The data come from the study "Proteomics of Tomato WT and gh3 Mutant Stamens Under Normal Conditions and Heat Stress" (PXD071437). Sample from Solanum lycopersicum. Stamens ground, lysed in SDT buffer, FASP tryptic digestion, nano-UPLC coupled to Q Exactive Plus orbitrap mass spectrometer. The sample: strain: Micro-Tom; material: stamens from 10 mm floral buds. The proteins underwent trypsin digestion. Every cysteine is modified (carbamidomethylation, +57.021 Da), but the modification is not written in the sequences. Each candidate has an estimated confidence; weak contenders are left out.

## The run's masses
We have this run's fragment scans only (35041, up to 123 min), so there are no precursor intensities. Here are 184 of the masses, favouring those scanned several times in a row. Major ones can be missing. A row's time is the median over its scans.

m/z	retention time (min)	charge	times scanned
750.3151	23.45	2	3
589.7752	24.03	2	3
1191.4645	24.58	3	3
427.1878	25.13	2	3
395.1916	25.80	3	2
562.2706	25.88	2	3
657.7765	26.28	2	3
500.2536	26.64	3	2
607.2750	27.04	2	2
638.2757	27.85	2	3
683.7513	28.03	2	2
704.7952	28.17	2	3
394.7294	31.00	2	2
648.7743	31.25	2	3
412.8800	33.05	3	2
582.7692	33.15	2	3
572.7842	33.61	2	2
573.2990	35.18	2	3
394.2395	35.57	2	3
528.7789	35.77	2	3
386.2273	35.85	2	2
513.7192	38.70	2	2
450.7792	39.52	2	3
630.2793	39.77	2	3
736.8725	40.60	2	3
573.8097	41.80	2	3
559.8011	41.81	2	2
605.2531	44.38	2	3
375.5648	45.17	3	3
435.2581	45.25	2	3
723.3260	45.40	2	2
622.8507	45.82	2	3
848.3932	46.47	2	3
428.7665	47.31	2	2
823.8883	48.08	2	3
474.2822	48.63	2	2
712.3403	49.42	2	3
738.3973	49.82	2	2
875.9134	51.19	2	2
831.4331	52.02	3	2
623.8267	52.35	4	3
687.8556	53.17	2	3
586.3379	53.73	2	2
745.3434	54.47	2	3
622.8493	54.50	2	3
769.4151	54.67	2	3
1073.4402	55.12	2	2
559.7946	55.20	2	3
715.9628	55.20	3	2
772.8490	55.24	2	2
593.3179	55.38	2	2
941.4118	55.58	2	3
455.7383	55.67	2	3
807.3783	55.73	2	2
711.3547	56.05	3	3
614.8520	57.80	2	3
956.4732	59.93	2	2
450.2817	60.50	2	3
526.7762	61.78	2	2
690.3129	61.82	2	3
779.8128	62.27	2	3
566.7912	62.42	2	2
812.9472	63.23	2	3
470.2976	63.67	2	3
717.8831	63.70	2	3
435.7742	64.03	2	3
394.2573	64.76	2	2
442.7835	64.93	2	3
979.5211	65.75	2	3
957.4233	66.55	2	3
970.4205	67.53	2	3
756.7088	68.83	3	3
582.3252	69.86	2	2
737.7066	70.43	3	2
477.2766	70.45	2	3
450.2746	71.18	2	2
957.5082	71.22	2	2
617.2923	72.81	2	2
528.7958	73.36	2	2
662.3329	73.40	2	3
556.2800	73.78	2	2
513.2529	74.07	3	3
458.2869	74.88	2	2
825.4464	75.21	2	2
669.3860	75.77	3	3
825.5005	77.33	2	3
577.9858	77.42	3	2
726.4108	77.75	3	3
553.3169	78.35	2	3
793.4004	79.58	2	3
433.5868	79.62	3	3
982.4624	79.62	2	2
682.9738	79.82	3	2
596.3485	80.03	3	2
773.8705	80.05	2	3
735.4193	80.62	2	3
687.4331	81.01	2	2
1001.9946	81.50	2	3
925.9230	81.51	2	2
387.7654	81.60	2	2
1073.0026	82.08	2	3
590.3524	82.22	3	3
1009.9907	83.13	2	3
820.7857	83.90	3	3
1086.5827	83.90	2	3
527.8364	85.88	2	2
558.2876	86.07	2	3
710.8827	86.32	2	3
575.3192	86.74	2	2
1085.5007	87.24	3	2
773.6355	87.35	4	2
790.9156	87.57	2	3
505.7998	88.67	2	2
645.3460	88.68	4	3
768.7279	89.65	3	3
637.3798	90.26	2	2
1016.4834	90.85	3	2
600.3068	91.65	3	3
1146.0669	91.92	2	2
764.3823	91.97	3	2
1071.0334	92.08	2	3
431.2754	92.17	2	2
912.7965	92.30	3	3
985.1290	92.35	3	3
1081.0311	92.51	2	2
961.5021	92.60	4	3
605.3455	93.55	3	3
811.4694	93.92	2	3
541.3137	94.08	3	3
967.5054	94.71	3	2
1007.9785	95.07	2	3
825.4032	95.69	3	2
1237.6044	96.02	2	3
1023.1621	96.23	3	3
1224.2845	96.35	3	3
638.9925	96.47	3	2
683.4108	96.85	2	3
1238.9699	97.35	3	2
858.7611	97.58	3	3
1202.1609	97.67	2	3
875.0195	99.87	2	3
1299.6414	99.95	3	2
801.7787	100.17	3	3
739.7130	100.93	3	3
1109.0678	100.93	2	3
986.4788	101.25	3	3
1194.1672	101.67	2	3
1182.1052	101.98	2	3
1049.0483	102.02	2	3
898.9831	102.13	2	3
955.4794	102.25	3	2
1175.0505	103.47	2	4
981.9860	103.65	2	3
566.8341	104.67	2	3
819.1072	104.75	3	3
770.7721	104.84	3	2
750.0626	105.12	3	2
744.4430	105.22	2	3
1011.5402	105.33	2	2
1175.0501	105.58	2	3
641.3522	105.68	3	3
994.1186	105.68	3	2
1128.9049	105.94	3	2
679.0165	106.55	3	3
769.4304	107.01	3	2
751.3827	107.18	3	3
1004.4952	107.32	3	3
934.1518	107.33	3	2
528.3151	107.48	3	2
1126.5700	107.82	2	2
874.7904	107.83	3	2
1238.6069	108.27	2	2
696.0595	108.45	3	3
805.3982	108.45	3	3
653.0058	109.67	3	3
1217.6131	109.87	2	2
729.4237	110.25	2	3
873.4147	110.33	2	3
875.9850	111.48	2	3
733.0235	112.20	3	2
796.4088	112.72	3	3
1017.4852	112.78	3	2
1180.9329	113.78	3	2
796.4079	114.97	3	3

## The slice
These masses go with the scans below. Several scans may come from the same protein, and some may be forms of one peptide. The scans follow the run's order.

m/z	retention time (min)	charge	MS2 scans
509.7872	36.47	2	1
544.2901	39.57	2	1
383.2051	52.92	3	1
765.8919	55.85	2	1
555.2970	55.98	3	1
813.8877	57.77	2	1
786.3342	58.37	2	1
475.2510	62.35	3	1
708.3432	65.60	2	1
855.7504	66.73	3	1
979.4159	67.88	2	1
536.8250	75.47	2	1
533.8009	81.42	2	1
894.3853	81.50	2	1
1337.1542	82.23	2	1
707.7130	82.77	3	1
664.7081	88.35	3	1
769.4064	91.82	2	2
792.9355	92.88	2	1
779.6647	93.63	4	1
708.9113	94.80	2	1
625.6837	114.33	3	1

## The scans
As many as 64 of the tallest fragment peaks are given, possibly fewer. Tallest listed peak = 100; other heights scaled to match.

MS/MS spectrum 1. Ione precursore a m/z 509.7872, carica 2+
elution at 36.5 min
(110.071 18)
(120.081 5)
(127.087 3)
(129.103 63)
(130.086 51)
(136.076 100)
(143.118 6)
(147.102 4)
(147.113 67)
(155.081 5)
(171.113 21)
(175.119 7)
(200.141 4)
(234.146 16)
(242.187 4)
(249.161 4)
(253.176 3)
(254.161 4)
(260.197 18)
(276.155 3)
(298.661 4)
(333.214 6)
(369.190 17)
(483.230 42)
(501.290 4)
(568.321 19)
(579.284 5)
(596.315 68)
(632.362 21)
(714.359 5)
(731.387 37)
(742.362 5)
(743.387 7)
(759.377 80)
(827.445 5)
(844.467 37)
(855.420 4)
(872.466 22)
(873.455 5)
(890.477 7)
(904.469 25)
Proposed peptides: {"RPDNLYLK": "99%"}
From: Uncharacterized protein (LOC101245295, A0A3Q7IB42)
Peak labels:
- 147.113: y1
- 260.197: y2
- 254.161: b2
- 369.190: b3
- 483.230: b4
- 596.315: b5
- 298.661: b5^2
- 759.377: b6
- 872.466: b7
- 129.103: y1-H2O
- 130.086: y1-NH3
- 242.187: y2-H2O
- 579.284: b5-NH3
- 568.321: a5
- 731.387: a6
- 844.467: a7
- 136.076: imm. Y

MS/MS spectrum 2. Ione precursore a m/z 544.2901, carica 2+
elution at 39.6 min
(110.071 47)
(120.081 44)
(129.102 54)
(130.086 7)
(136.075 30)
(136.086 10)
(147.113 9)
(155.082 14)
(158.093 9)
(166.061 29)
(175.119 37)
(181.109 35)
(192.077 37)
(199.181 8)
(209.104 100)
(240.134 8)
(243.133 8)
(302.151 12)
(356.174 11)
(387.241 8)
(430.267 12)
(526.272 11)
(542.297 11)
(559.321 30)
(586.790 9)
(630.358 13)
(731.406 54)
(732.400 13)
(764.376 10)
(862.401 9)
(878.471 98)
Proposed peptides: not identified

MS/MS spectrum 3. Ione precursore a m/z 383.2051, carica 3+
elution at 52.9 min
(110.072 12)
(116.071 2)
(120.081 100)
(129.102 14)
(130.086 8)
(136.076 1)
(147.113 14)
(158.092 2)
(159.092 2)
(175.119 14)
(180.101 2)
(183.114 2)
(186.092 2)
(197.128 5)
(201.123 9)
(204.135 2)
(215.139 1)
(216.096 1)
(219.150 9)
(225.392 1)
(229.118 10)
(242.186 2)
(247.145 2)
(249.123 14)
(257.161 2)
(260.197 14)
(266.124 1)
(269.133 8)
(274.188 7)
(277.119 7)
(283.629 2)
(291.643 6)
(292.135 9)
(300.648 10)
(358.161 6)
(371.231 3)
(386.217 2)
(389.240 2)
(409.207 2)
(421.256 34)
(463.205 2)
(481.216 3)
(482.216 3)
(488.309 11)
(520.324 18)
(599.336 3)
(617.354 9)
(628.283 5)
Proposed peptides: {"AGHNTFVFVR": "99%"}
From: NmrA-like domain-containing protein (A0A3Q7JBZ8)
Peak labels:
- 175.119: y1
- 274.188: y2
- 421.256: y3
- 520.324: y4
- 266.124: b3
- 481.216: b5
- 628.283: b6
- 158.092: y1-NH3
- 257.161: y2-NH3
- 463.205: b5-H2O
- 216.096: internal NT
- 219.150: internal FV-CO
- 247.145: internal FV
- 249.123: internal TF
- 110.072: imm. H
- 120.081: imm. F

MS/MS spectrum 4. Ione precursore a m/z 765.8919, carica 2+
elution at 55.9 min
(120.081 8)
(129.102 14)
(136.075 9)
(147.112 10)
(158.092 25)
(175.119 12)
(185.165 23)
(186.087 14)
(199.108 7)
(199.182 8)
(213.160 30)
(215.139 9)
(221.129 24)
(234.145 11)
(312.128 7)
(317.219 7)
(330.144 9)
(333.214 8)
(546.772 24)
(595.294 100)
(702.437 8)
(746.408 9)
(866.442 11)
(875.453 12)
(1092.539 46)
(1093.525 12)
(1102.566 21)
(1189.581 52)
Proposed peptides: {"NASGVNLEDANLVSK": "99%"}
From: Proteasome-associated protein ECM29 homolog (A0A3Q7IYE0)
Peak labels:
- 147.112: y1
- 234.145: y2
- 333.214: y3
- 746.408: y7
- 875.453: y8
- 1102.566: y10
- 186.087: b2
- 330.144: b4
- 129.102: y1-H2O
- 312.128: b4-H2O
- 158.092: a2

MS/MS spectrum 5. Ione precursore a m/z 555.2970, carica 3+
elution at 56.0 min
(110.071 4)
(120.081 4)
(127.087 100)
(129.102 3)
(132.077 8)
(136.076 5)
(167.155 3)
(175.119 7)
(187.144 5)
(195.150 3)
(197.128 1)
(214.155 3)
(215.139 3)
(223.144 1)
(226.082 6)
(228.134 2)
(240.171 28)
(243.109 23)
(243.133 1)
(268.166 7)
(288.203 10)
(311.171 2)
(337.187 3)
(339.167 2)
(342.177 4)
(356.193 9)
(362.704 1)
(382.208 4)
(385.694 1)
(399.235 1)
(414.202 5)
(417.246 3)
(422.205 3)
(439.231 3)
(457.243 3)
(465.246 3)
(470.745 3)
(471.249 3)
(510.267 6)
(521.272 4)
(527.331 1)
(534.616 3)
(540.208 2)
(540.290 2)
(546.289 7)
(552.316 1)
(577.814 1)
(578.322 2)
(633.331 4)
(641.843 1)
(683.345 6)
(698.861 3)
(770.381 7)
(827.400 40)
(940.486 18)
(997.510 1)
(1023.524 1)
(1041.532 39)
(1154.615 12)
Proposed peptides: unassigned

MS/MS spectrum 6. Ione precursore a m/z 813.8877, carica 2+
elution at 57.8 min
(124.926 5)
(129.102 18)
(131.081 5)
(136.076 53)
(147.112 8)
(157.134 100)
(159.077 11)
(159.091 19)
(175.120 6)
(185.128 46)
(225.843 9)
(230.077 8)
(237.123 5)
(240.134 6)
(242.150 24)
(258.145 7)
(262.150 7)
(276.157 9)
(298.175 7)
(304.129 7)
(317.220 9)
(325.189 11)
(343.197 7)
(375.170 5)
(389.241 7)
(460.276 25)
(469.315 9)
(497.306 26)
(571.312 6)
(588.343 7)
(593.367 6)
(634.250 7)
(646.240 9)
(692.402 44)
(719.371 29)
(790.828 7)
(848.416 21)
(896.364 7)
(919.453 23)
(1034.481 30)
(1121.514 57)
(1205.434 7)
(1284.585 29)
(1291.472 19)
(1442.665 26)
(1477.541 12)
Proposed peptides: {"AIGTYSDAEMQAIEK": "99%"}
From: Chalcone-flavonone isomerase family protein (A0A3Q7GBV2)
Peak labels:
- 147.112: y1
- 276.157: y2
- 389.241: y3
- 460.276: y4
- 588.343: y5
- 719.371: y6
- 848.416: y7
- 919.453: y8
- 1034.481: y9
- 1121.514: y10
- 1284.585: y11
- 1442.665: y13
- 185.128: b2
- 242.150: b3
- 343.197: b4
- 129.102: y1-H2O
- 258.145: y2-H2O
- 571.312: y5-NH3
- 325.189: b4-H2O
- 157.134: a2
- 131.081: internal GT-CO
- 159.077: internal GT
- 136.076: imm. Y

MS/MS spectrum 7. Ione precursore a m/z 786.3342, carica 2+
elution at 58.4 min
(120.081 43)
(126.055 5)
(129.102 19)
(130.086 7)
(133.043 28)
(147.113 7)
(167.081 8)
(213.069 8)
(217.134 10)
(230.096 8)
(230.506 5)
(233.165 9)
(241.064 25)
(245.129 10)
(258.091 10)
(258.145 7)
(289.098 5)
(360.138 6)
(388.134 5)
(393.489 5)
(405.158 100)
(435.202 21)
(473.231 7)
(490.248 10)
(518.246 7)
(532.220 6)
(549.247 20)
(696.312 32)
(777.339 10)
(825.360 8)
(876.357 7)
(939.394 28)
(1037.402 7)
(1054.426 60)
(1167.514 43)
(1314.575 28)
Proposed peptides: {"CPFIDNEFNCQK": "99%"}
From: Uncharacterized protein (LOC101245295, A0A3Q7IB42)
Peak labels:
- 147.113: y1
- 435.202: y3
- 549.247: y4
- 696.312: y5
- 825.360: y6
- 939.394: y7
- 1054.426: y8
- 1167.514: y9
- 1314.575: y10
- 258.091: b2
- 405.158: b3
- 518.246: b4
- 876.357: b7
- 129.102: y1-H2O
- 130.086: y1-NH3
- 258.145: y2-NH3
- 532.220: y4-NH3
- 1037.402: y8-NH3
- 133.043: a1
- 230.096: a2
- 490.248: a4
- 217.134: internal PF-CO
- 245.129: internal PF
- 289.098: internal CQ
- 120.081: imm. F

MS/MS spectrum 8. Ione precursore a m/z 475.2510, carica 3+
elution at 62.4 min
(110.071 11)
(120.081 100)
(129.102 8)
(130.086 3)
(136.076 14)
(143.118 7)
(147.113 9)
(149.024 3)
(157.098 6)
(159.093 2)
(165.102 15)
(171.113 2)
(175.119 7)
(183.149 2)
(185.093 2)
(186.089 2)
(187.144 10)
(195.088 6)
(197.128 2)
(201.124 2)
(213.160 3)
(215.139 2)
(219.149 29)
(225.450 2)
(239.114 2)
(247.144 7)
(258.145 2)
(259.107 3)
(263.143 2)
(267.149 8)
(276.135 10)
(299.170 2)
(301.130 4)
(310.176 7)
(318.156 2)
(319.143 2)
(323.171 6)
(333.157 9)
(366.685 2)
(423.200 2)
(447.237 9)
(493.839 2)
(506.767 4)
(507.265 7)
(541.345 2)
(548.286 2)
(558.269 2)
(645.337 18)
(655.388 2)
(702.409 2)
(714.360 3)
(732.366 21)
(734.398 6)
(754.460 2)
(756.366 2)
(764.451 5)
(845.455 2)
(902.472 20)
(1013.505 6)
Proposed peptides: {"VFFQGISPTHYK": "99%"}
From: Uncharacterized protein (LOC101245295, A0A3Q7IB42)
Peak labels:
- 147.113: y1
- 310.176: y2
- 447.237: y3
- 548.286: y4
- 645.337: y5
- 323.171: y5^2
- 732.366: y6
- 366.685: y6^2
- 845.455: y7
- 902.472: y8
- 247.144: b2
- 129.102: y1-H2O
- 130.086: y1-NH3
- 714.360: y6-H2O
- 1013.505: y9-NH3
- 506.767: y9-H2O^2
- 219.149: a2
- 143.118: internal GI-CO
- 157.098: internal SP-CO
- 171.113: internal GI
- 185.093: internal SP
- 186.089: internal QG
- 201.124: internal IS
- 239.114: internal TH
- 258.145: internal GIS
- 276.135: internal FQ
- 299.170: internal QGI
- 301.130: internal HY
- 333.157: internal FQG
- 423.200: internal FFQ
- 110.071: imm. H
- 120.081: imm. F
- 136.076: imm. Y

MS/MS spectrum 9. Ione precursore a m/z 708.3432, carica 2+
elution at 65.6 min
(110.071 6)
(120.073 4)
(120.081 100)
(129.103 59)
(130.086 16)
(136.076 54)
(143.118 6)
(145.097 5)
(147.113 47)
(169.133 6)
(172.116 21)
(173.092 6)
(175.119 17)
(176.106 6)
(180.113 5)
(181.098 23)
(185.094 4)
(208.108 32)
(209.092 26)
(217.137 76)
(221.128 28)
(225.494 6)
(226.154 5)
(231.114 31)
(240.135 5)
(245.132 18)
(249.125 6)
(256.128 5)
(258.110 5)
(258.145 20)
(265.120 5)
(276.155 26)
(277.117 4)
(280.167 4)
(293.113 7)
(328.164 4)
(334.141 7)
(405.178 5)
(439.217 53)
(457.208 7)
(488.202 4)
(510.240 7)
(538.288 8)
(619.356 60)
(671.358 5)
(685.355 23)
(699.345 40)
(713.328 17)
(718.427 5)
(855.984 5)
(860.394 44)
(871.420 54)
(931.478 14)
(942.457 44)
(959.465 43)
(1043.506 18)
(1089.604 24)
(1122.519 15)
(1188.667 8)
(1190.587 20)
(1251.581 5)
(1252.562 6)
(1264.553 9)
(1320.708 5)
Proposed peptides: {"QPFTAGEFVYEK": "99%"}
From: Phosphoglycerate mutase family protein (LOC101243998, A0A3Q7GLU0)
Peak labels:
- 147.113: y1
- 276.155: y2
- 439.217: y3
- 538.288: y4
- 685.355: y5
- 871.420: y7
- 942.457: y8
- 1043.506: y9
- 129.103: y1-H2O
- 130.086: y1-NH3
- 258.145: y2-H2O
- 208.108: b2-H2O
- 209.092: b2-NH3
- 457.208: b4-NH3
- 713.328: b7-H2O
- 860.394: b8-H2O
- 959.465: b9-H2O
- 1122.519: b10-H2O
- 1252.562: b11-NH3
- 699.345: parent-H2O^2
- 145.097: internal TA-CO
- 173.092: internal TA
- 221.128: internal FT-CO
- 231.114: internal FT-H2O
- 249.125: internal FT
- 258.110: internal AGE
- 265.120: internal YE-CO
- 277.117: internal EF
- 293.113: internal YE
- 334.141: internal GEF
- 405.178: internal AGEF
- 120.081: imm. F
- 136.076: imm. Y
Likely co-fragmented peptide: MIATQEEMVENKVPLAYR [z=3] - y1 175.119, b2 245.132, y5 619.356, y6 718.427, y9 1089.604, y10 1188.667

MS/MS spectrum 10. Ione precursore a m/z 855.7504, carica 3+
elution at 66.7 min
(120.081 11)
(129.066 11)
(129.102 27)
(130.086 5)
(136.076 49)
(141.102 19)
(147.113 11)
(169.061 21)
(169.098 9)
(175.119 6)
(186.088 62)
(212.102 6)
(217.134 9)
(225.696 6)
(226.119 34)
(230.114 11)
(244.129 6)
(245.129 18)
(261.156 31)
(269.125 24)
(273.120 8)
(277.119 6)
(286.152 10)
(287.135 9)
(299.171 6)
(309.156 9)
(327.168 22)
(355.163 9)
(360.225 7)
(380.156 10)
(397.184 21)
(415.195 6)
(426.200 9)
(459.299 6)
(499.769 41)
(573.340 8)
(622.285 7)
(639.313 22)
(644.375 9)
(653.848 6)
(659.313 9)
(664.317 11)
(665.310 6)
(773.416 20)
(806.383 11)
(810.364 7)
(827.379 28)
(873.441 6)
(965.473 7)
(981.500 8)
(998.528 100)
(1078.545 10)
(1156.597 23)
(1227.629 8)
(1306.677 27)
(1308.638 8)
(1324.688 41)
Proposed peptides: {"GQTQPFFGTNYPAGTPQEANVVNK": "99%"}
From: Uncharacterized protein (LOC101245295, A0A3Q7IB42)
Peak labels:
- 147.113: y1
- 261.156: y2
- 360.225: y3
- 459.299: y4
- 573.340: y5
- 644.375: y6
- 773.416: y7
- 998.528: y9
- 499.769: y9^2
- 1156.597: y11
- 1227.629: y12
- 1324.688: y13
- 186.088: b2
- 287.135: b3
- 415.195: b4
- 659.313: b6
- 806.383: b7
- 129.102: y1-H2O
- 130.086: y1-NH3
- 244.129: y2-NH3
- 981.500: y9-NH3
- 1306.677: y13-H2O
- 653.848: y13-H2O^2
- 169.061: b2-NH3
- 269.125: b3-H2O
- 397.184: b4-H2O
- 129.066: internal AG
- 141.102: internal PA-CO
- 169.098: internal PA
- 212.102: internal QT-H2O
- 217.134: internal PF-CO
- 226.119: internal QP
- 230.114: internal QT
- 245.129: internal PF
- 273.120: internal GTN
- 309.156: internal TQP-H2O
- 327.168: internal TQP
- 355.163: internal PQE
- 426.200: internal PQEA
- 639.313: internal PQEANV
- 120.081: imm. F
- 136.076: imm. Y

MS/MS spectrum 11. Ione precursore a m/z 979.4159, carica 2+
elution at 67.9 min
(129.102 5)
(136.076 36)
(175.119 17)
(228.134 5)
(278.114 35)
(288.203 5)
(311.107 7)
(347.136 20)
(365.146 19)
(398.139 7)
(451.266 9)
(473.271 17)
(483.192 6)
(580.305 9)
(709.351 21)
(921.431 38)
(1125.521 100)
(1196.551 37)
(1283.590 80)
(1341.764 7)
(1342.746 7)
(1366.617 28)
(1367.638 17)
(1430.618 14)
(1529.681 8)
Proposed peptides: no reliable match

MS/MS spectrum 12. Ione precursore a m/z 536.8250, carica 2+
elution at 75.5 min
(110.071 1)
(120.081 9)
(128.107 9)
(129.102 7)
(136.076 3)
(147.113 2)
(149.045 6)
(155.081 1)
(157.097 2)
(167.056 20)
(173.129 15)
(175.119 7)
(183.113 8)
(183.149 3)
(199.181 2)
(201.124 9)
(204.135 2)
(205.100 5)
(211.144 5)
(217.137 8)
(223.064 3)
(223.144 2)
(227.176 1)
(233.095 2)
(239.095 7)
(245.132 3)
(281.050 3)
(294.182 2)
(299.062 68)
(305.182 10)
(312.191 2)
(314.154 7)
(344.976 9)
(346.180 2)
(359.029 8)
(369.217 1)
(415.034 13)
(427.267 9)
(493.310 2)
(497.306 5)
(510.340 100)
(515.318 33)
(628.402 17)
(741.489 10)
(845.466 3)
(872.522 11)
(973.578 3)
Proposed peptides: {"VTMILPLTGK": "99%"}
From: Chalcone-flavonone isomerase family protein (A0A3Q7GBV2)
Peak labels:
- 147.113: y1
- 204.135: y2
- 305.182: y3
- 515.318: y5
- 628.402: y6
- 741.489: y7
- 872.522: y8
- 973.578: y9
- 201.124: b2
- 129.102: y1-H2O
- 497.306: y5-H2O
- 183.113: b2-H2O
- 314.154: b3-H2O
- 173.129: a2
- 294.182: internal PLT-H2O
- 312.191: internal PLT
- 346.180: internal TMI

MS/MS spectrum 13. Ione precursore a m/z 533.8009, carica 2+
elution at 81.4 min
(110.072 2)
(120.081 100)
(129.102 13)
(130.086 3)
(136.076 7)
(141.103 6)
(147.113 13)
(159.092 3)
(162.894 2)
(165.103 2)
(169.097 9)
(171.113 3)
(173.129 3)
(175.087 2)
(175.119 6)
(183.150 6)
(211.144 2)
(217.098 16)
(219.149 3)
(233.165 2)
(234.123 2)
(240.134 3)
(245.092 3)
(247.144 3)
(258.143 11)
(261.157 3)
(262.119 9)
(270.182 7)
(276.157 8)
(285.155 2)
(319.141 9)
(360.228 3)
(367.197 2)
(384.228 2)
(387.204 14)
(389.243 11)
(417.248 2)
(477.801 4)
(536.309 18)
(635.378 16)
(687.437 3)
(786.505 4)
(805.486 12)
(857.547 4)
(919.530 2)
Proposed peptides: {"FNGLVFLEK": "99%"}
From: Uncharacterized protein (LOC101245295, A0A3Q7IB42)
Peak labels:
- 147.113: y1
- 276.157: y2
- 389.243: y3
- 536.309: y4
- 635.378: y5
- 805.486: y7
- 919.530: y8
- 262.119: b2
- 319.141: b3
- 129.102: y1-H2O
- 130.086: y1-NH3
- 258.143: y2-H2O
- 245.092: b2-NH3
- 234.123: a2
- 171.113: internal GL
- 219.149: internal VF-CO
- 247.144: internal VF
- 270.182: internal GLV
- 285.155: internal NGL
- 360.228: internal LVF
- 384.228: internal NGLV
- 417.248: internal GLVF
- 120.081: imm. F

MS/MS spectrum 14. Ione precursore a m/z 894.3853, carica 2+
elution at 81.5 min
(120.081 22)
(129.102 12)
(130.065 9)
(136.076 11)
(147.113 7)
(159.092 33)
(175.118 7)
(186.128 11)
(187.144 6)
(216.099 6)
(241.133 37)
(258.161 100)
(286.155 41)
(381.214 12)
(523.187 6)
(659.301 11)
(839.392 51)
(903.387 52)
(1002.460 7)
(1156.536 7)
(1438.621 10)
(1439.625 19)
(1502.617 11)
Proposed peptides: {"WVFDSSYPM[Oxidation]YDFSK": "90%"}
From: Uncharacterized protein (LOC101245295, A0A3Q7IB42)
Peak labels:
- 147.113: y1
- 381.214: y3
- 659.301: y5
- 903.387: y7
- 1502.617: y12
- 286.155: b2
- 129.102: y1-H2O
- 839.392: y7-CH4SO
- 1002.460: y8-CH4SO
- 1438.621: y12-CH4SO
- 258.161: a2
- 523.187: internal PM[Oxidation]YD
- 120.081: imm. F
- 136.076: imm. Y
- 159.092: imm. W

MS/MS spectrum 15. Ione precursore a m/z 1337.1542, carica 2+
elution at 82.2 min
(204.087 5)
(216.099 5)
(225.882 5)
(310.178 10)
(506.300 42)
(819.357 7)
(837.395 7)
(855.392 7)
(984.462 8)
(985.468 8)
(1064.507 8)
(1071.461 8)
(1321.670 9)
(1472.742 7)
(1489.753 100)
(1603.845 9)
Proposed peptides: {"FSISQYESELPAGTVDNTVEPVYK": "90%"}
From: Phosphoglycerate mutase family protein (LOC101243998, A0A3Q7GLU0)
Peak labels:
- 310.178: y2
- 506.300: y4
- 1321.670: y12
- 1489.753: y14
- 855.392: b7
- 1071.461: b9
- 1472.742: y14-NH3
- 216.099: internal SQ

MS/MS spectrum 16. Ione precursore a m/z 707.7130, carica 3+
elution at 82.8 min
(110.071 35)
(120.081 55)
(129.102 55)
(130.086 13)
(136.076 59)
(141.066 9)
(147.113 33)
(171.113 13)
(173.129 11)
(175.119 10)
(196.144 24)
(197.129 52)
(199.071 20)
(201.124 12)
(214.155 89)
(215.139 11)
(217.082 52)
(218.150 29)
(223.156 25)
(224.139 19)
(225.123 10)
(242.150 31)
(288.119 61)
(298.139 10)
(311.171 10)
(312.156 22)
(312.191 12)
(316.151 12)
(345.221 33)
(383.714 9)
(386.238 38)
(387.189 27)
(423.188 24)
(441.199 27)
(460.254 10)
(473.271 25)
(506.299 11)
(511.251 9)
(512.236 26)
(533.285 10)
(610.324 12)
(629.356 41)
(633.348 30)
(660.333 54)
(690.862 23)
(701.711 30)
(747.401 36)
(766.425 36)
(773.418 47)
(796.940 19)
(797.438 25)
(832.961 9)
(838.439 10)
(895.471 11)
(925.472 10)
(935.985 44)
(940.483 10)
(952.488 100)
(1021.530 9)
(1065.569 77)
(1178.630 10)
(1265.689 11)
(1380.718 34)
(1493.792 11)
Proposed peptides: {"QLSEAVLDSIIGEHGVSPAAK": "99%"}
From: Chalcone-flavonone isomerase family protein (A0A3Q7GBV2)
Peak labels:
- 147.113: y1
- 218.150: y2
- 386.238: y4
- 473.271: y5
- 629.356: y7
- 766.425: y8
- 383.714: y8^2
- 895.471: y9
- 952.488: y10
- 1065.569: y11
- 533.285: y11^2
- 1265.689: y13
- 633.348: y13^2
- 1380.718: y14
- 690.862: y14^2
- 1493.792: y15
- 747.401: y15^2
- 796.940: y16^2
- 940.483: y19^2
- 242.150: b2
- 129.102: y1-H2O
- 130.086: y1-NH3
- 201.124: y2-NH3
- 224.139: b2-H2O
- 225.123: b2-NH3
- 311.171: b3-H2O
- 312.156: b3-NH3
- 441.199: b4-NH3
- 511.251: b5-H2O
- 512.236: b5-NH3
- 610.324: b6-H2O
- 838.439: b8-H2O
- 925.472: b9-H2O
- 214.155: a2
- 701.711: parent-H2O^3
- 171.113: internal AV
- 199.071: internal SE-H2O
- 217.082: internal SE
- 288.119: internal SEA
- 298.139: internal LDS-H2O
- 316.151: internal LDS
- 387.189: internal SEAV
- 110.071: imm. H
- 797.438: y16^2 iso1

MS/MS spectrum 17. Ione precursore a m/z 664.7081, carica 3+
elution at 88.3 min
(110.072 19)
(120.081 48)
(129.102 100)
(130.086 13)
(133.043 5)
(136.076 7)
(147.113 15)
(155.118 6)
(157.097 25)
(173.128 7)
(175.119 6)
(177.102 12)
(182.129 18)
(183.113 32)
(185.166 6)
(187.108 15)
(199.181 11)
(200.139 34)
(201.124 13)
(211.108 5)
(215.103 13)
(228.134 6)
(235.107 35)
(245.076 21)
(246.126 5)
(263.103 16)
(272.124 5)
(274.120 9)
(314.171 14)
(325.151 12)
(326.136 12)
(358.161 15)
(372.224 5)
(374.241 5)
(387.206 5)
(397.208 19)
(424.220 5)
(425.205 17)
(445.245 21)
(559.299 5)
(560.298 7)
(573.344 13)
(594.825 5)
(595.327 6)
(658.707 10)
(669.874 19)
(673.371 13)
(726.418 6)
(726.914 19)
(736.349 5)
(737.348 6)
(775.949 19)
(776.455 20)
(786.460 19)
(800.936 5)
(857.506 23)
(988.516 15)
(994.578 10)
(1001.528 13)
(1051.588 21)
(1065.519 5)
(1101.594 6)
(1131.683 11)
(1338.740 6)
Proposed peptides: {"QVDVVISTVGHALLADQVK": "99%"}
From: NmrA-like domain-containing protein (A0A3Q7JBZ8)
Peak labels:
- 147.113: y1
- 374.241: y3
- 560.298: y5
- 786.460: y7
- 857.506: y8
- 994.578: y9
- 1051.588: y10
- 1338.740: y13
- 669.874: y13^2
- 726.418: y14^2
- 775.949: y15^2
- 228.134: b2
- 129.102: y1-H2O
- 130.086: y1-NH3
- 211.108: b2-NH3
- 325.151: b3-H2O
- 326.136: b3-NH3
- 424.220: b4-H2O
- 425.205: b4-NH3
- 559.299: b11-H2O^2
- 594.825: b12-H2O^2
- 800.936: b16-H2O^2
- 200.139: a2
- 658.707: parent-H2O^3
- 314.171: internal VDV
- 110.072: imm. H
- 595.327: b12-H2O^2 iso1
- 776.455: y15^2 iso1

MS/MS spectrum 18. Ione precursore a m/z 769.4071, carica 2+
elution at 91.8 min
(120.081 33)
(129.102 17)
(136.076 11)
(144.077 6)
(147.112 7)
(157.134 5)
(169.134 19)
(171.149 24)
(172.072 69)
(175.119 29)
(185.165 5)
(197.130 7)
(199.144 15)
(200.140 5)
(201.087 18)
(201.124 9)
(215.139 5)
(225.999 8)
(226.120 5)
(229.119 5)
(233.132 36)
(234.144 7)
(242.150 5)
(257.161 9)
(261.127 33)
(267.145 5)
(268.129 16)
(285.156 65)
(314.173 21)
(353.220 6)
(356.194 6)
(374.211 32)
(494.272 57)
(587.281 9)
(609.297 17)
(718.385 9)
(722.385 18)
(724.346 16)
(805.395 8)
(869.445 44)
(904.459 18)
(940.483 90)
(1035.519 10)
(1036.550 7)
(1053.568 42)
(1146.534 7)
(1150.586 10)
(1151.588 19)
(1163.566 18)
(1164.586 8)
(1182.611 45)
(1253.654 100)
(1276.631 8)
Proposed peptides: {"NGIAEIAFLDYGVR": "99%"}
From: Uncharacterized protein (LOC101245295, A0A3Q7IB42)
Peak labels:
- 175.119: y1
- 494.272: y4
- 609.297: y5
- 722.385: y6
- 869.445: y7
- 940.483: y8
- 1053.568: y9
- 1182.611: y10
- 1253.654: y11
- 172.072: b2
- 285.156: b3
- 356.194: b4
- 1036.550: y9-NH3
- 1164.586: y10-H2O
- 267.145: b3-H2O
- 268.129: b3-NH3
- 144.077: a2
- 257.161: a3
- 201.087: internal AE
- 201.124: internal LD-CO
- 229.119: internal LD
- 242.150: internal GIA
- 314.173: internal IAE
- 120.081: imm. F
- 136.076: imm. Y

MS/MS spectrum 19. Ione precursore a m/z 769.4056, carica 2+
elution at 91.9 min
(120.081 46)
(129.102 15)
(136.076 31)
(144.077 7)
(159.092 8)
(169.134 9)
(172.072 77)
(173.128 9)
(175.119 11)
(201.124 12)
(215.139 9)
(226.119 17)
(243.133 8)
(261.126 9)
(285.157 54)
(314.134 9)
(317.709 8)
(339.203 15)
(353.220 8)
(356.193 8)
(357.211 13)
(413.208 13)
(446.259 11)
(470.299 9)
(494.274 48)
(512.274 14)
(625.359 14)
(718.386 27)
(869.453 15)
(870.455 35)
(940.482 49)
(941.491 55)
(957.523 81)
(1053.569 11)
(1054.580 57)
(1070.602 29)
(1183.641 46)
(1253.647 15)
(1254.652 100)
Same precursor as scan 18 and at about the same time. Recurring here: scan 18's b3, b4, y1, y4, y7, y8, y9 and y11.
Proposed peptides: {"NGIAEIAFLDYGVR": "99%"}
From: Uncharacterized protein (LOC101245295, A0A3Q7IB42)
Peak labels:
- 175.119: y1
- 494.274: y4
- 869.453: y7
- 940.482: y8
- 1053.569: y9
- 1253.647: y11
- 172.072: b2
- 285.157: b3
- 356.193: b4
- 144.077: a2
- 120.081: imm. F
- 136.076: imm. Y
- 941.491: y8 iso1

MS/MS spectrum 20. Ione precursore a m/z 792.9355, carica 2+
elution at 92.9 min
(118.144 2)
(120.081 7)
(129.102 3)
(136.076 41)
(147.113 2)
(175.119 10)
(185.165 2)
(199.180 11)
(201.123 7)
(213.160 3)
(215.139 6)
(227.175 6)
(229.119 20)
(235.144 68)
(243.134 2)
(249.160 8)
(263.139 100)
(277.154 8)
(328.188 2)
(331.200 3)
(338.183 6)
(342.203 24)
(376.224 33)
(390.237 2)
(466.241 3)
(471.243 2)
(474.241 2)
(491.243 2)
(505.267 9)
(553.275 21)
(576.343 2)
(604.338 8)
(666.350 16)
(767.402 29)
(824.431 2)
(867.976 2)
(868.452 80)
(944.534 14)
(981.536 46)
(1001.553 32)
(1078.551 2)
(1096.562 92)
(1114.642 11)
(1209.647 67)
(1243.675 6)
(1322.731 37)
Proposed peptides: {"VYLLDITTLSQYR": "99%"}
From: Uncharacterized protein (LOC101245295, A0A3Q7IB42)
Peak labels:
- 175.119: y1
- 338.183: y2
- 466.241: y3
- 553.275: y4
- 666.350: y5
- 767.402: y6
- 868.452: y7
- 981.536: y8
- 1096.562: y9
- 1209.647: y10
- 1322.731: y11
- 263.139: b2
- 376.224: b3
- 604.338: b5
- 1078.551: y9-H2O
- 235.144: a2
- 576.343: a5
- 199.180: internal LL-CO
- 201.123: internal LS
- 215.139: internal IT
- 227.175: internal LL
- 229.119: internal LD
- 249.160: internal YL-CO
- 277.154: internal YL
- 342.203: internal LLD
- 390.237: internal YLL
- 505.267: internal YLLD
- 136.076: imm. Y

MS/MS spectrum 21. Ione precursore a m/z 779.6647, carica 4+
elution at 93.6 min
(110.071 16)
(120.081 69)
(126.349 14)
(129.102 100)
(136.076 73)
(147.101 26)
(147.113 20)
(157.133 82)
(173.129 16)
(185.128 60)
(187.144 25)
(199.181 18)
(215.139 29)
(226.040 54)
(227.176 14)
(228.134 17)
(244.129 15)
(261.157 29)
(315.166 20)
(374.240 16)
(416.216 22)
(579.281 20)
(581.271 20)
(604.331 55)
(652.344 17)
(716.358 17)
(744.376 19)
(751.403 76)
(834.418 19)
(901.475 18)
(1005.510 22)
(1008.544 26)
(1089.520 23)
Proposed peptides: {"ALADKYPSENLLLVTHGEGVGSIFTELNK": "90%"}
From: Phosphoglycerate mutase family protein (LOC101243998, A0A3Q7GLU0)
Peak labels:
- 147.113: y1
- 261.157: y2
- 374.240: y3
- 604.331: y5
- 751.403: y6
- 1008.544: y9
- 744.376: y14^2
- 185.128: b2
- 1089.520: b10
- 129.102: y1-H2O
- 244.129: y2-NH3
- 157.133: a2
- 199.181: internal LL-CO
- 227.176: internal LL
- 228.134: internal NL
- 315.166: internal ADK
- 110.071: imm. H
- 120.081: imm. F
- 136.076: imm. Y

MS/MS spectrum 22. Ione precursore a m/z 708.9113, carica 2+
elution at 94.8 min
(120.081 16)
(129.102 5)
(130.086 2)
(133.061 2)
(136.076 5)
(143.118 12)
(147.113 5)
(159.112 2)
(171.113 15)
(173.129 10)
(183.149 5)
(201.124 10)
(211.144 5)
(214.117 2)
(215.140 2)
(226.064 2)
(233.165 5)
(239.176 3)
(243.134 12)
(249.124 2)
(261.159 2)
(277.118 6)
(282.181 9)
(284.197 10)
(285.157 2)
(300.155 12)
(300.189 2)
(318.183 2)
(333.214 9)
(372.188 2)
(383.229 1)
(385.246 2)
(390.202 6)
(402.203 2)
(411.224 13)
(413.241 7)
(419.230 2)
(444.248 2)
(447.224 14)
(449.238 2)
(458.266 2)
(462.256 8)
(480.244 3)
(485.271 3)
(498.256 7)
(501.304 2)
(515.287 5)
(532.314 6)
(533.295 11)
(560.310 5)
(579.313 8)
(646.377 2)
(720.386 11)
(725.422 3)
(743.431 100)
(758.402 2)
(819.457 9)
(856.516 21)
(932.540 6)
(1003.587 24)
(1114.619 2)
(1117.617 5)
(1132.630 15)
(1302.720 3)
Proposed peptides: {"SLVNALVGTLTGSGK": "90%"}
From: Proteasome-associated protein ECM29 homolog (A0A3Q7IYE0)
Peak labels:
- 147.113: y1
- 449.238: y5
- 720.386: y8
- 819.457: y9
- 932.540: y10
- 1003.587: y11
- 1117.617: y12
- 201.124: b2
- 300.189: b3
- 485.271: b5
- 129.102: y1-H2O
- 130.086: y1-NH3
- 458.266: y10-NH3^2
- 282.181: b3-H2O
- 173.129: a2
- 285.157: internal VNA
Likely co-fragmented peptide: LGIEFIPLAESVK [z=2] - b2 171.113, b3 284.197, y3 333.214, b4 413.241, y4 462.256, y5 533.295, b5 560.310, y6 646.377, y7 743.431, y8 856.516, y10 1132.630

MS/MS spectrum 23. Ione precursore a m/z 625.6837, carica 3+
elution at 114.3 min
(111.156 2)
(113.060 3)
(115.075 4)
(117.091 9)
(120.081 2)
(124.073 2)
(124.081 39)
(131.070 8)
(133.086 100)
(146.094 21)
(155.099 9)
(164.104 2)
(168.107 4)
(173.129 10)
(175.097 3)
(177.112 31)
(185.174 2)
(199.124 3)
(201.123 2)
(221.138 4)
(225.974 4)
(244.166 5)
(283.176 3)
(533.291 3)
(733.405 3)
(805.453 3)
Proposed peptides: {"SLSDLISELIASISTTPK": "60%", "another sequence or form": "40%"}
From: Proteasome-associated protein ECM29 homolog (A0A3Q7IYE0), if the peptide is right
Peak labels:
- 244.166: y2
- 533.291: y5
- 733.405: y7
- 201.123: b2
- 164.104: y3-H2O^2
- 173.129: a2

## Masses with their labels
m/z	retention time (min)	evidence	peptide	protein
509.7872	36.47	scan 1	RPDNLYLK	Uncharacterized protein (A0A3Q7IB42)
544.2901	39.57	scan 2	unknown	-
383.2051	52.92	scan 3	AGHNTFVFVR	NmrA-like domain-containing protein (A0A3Q7JBZ8)
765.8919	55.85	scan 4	NASGVNLEDANLVSK	Proteasome-associated protein ECM29 homolog (A0A3Q7IYE0)
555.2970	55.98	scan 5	unknown	-
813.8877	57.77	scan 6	AIGTYSDAEMQAIEK	Chalcone-flavonone isomerase family protein (A0A3Q7GBV2)
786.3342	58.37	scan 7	CPFIDNEFNCQK	Uncharacterized protein (A0A3Q7IB42)
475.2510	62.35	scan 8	VFFQGISPTHYK	Uncharacterized protein (A0A3Q7IB42)
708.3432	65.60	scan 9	QPFTAGEFVYEK	Phosphoglycerate mutase family protein (A0A3Q7GLU0)
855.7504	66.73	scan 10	GQTQPFFGTNYPAGTPQEANVVNK	Uncharacterized protein (A0A3Q7IB42)
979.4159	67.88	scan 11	unknown	-
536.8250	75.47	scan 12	VTMILPLTGK	Chalcone-flavonone isomerase family protein (A0A3Q7GBV2)
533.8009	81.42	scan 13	FNGLVFLEK	Uncharacterized protein (A0A3Q7IB42)
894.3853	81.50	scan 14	WVFDSSYPM[Oxidation]YDFSK	Uncharacterized protein (A0A3Q7IB42)
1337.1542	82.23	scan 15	FSISQYESELPAGTVDNTVEPVYK	Phosphoglycerate mutase family protein (A0A3Q7GLU0)
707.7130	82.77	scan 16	QLSEAVLDSIIGEHGVSPAAK	Chalcone-flavonone isomerase family protein (A0A3Q7GBV2)
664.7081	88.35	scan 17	QVDVVISTVGHALLADQVK	NmrA-like domain-containing protein (A0A3Q7JBZ8)
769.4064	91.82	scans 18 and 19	NGIAEIAFLDYGVR	Uncharacterized protein (A0A3Q7IB42)
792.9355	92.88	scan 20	VYLLDITTLSQYR	Uncharacterized protein (A0A3Q7IB42)
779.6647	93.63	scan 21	ALADKYPSENLLLVTHGEGVGSIFTELNK	Phosphoglycerate mutase family protein (A0A3Q7GLU0)
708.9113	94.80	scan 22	SLVNALVGTLTGSGK	Proteasome-associated protein ECM29 homolog (A0A3Q7IYE0)
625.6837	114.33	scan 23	SLSDLISELIASISTTPK (uncertain)	Proteasome-associated protein ECM29 homolog (A0A3Q7IYE0), if the peptide is right

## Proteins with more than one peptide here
- Scans 1, 7, 8, 10, 13, 14, 18, 19 and 20: 8 peptides of Uncharacterized protein (LOC101245295, A0A3Q7IB42). These scans cover residues 43-68, 71-78, 91-99, 139-152, 248-259, 272-295 and 304-316 of its 354 residues.
- Scans 3 and 17: 2 peptides of NmrA-like domain-containing protein (A0A3Q7JBZ8). These scans cover residues 27-36 and 76-94 of its 617 residues.
- Scans 4 and 22: 2 peptides of Proteasome-associated protein ECM29 homolog (A0A3Q7IYE0). These scans cover residues 276-290 and 990-1004 of its 1127 residues. Scan 23 may belong here too.
- Scans 6, 12 and 16: 3 peptides of Chalcone-flavonone isomerase family protein (A0A3Q7GBV2). These scans cover residues 73-82, 98-112 and 160-180 of its 204 residues.
- Scans 9, 15 and 21: 3 peptides of Phosphoglycerate mutase family protein (LOC101243998, A0A3Q7GLU0). These scans cover residues 137-160, 182-210 and 235-246 of its 255 residues.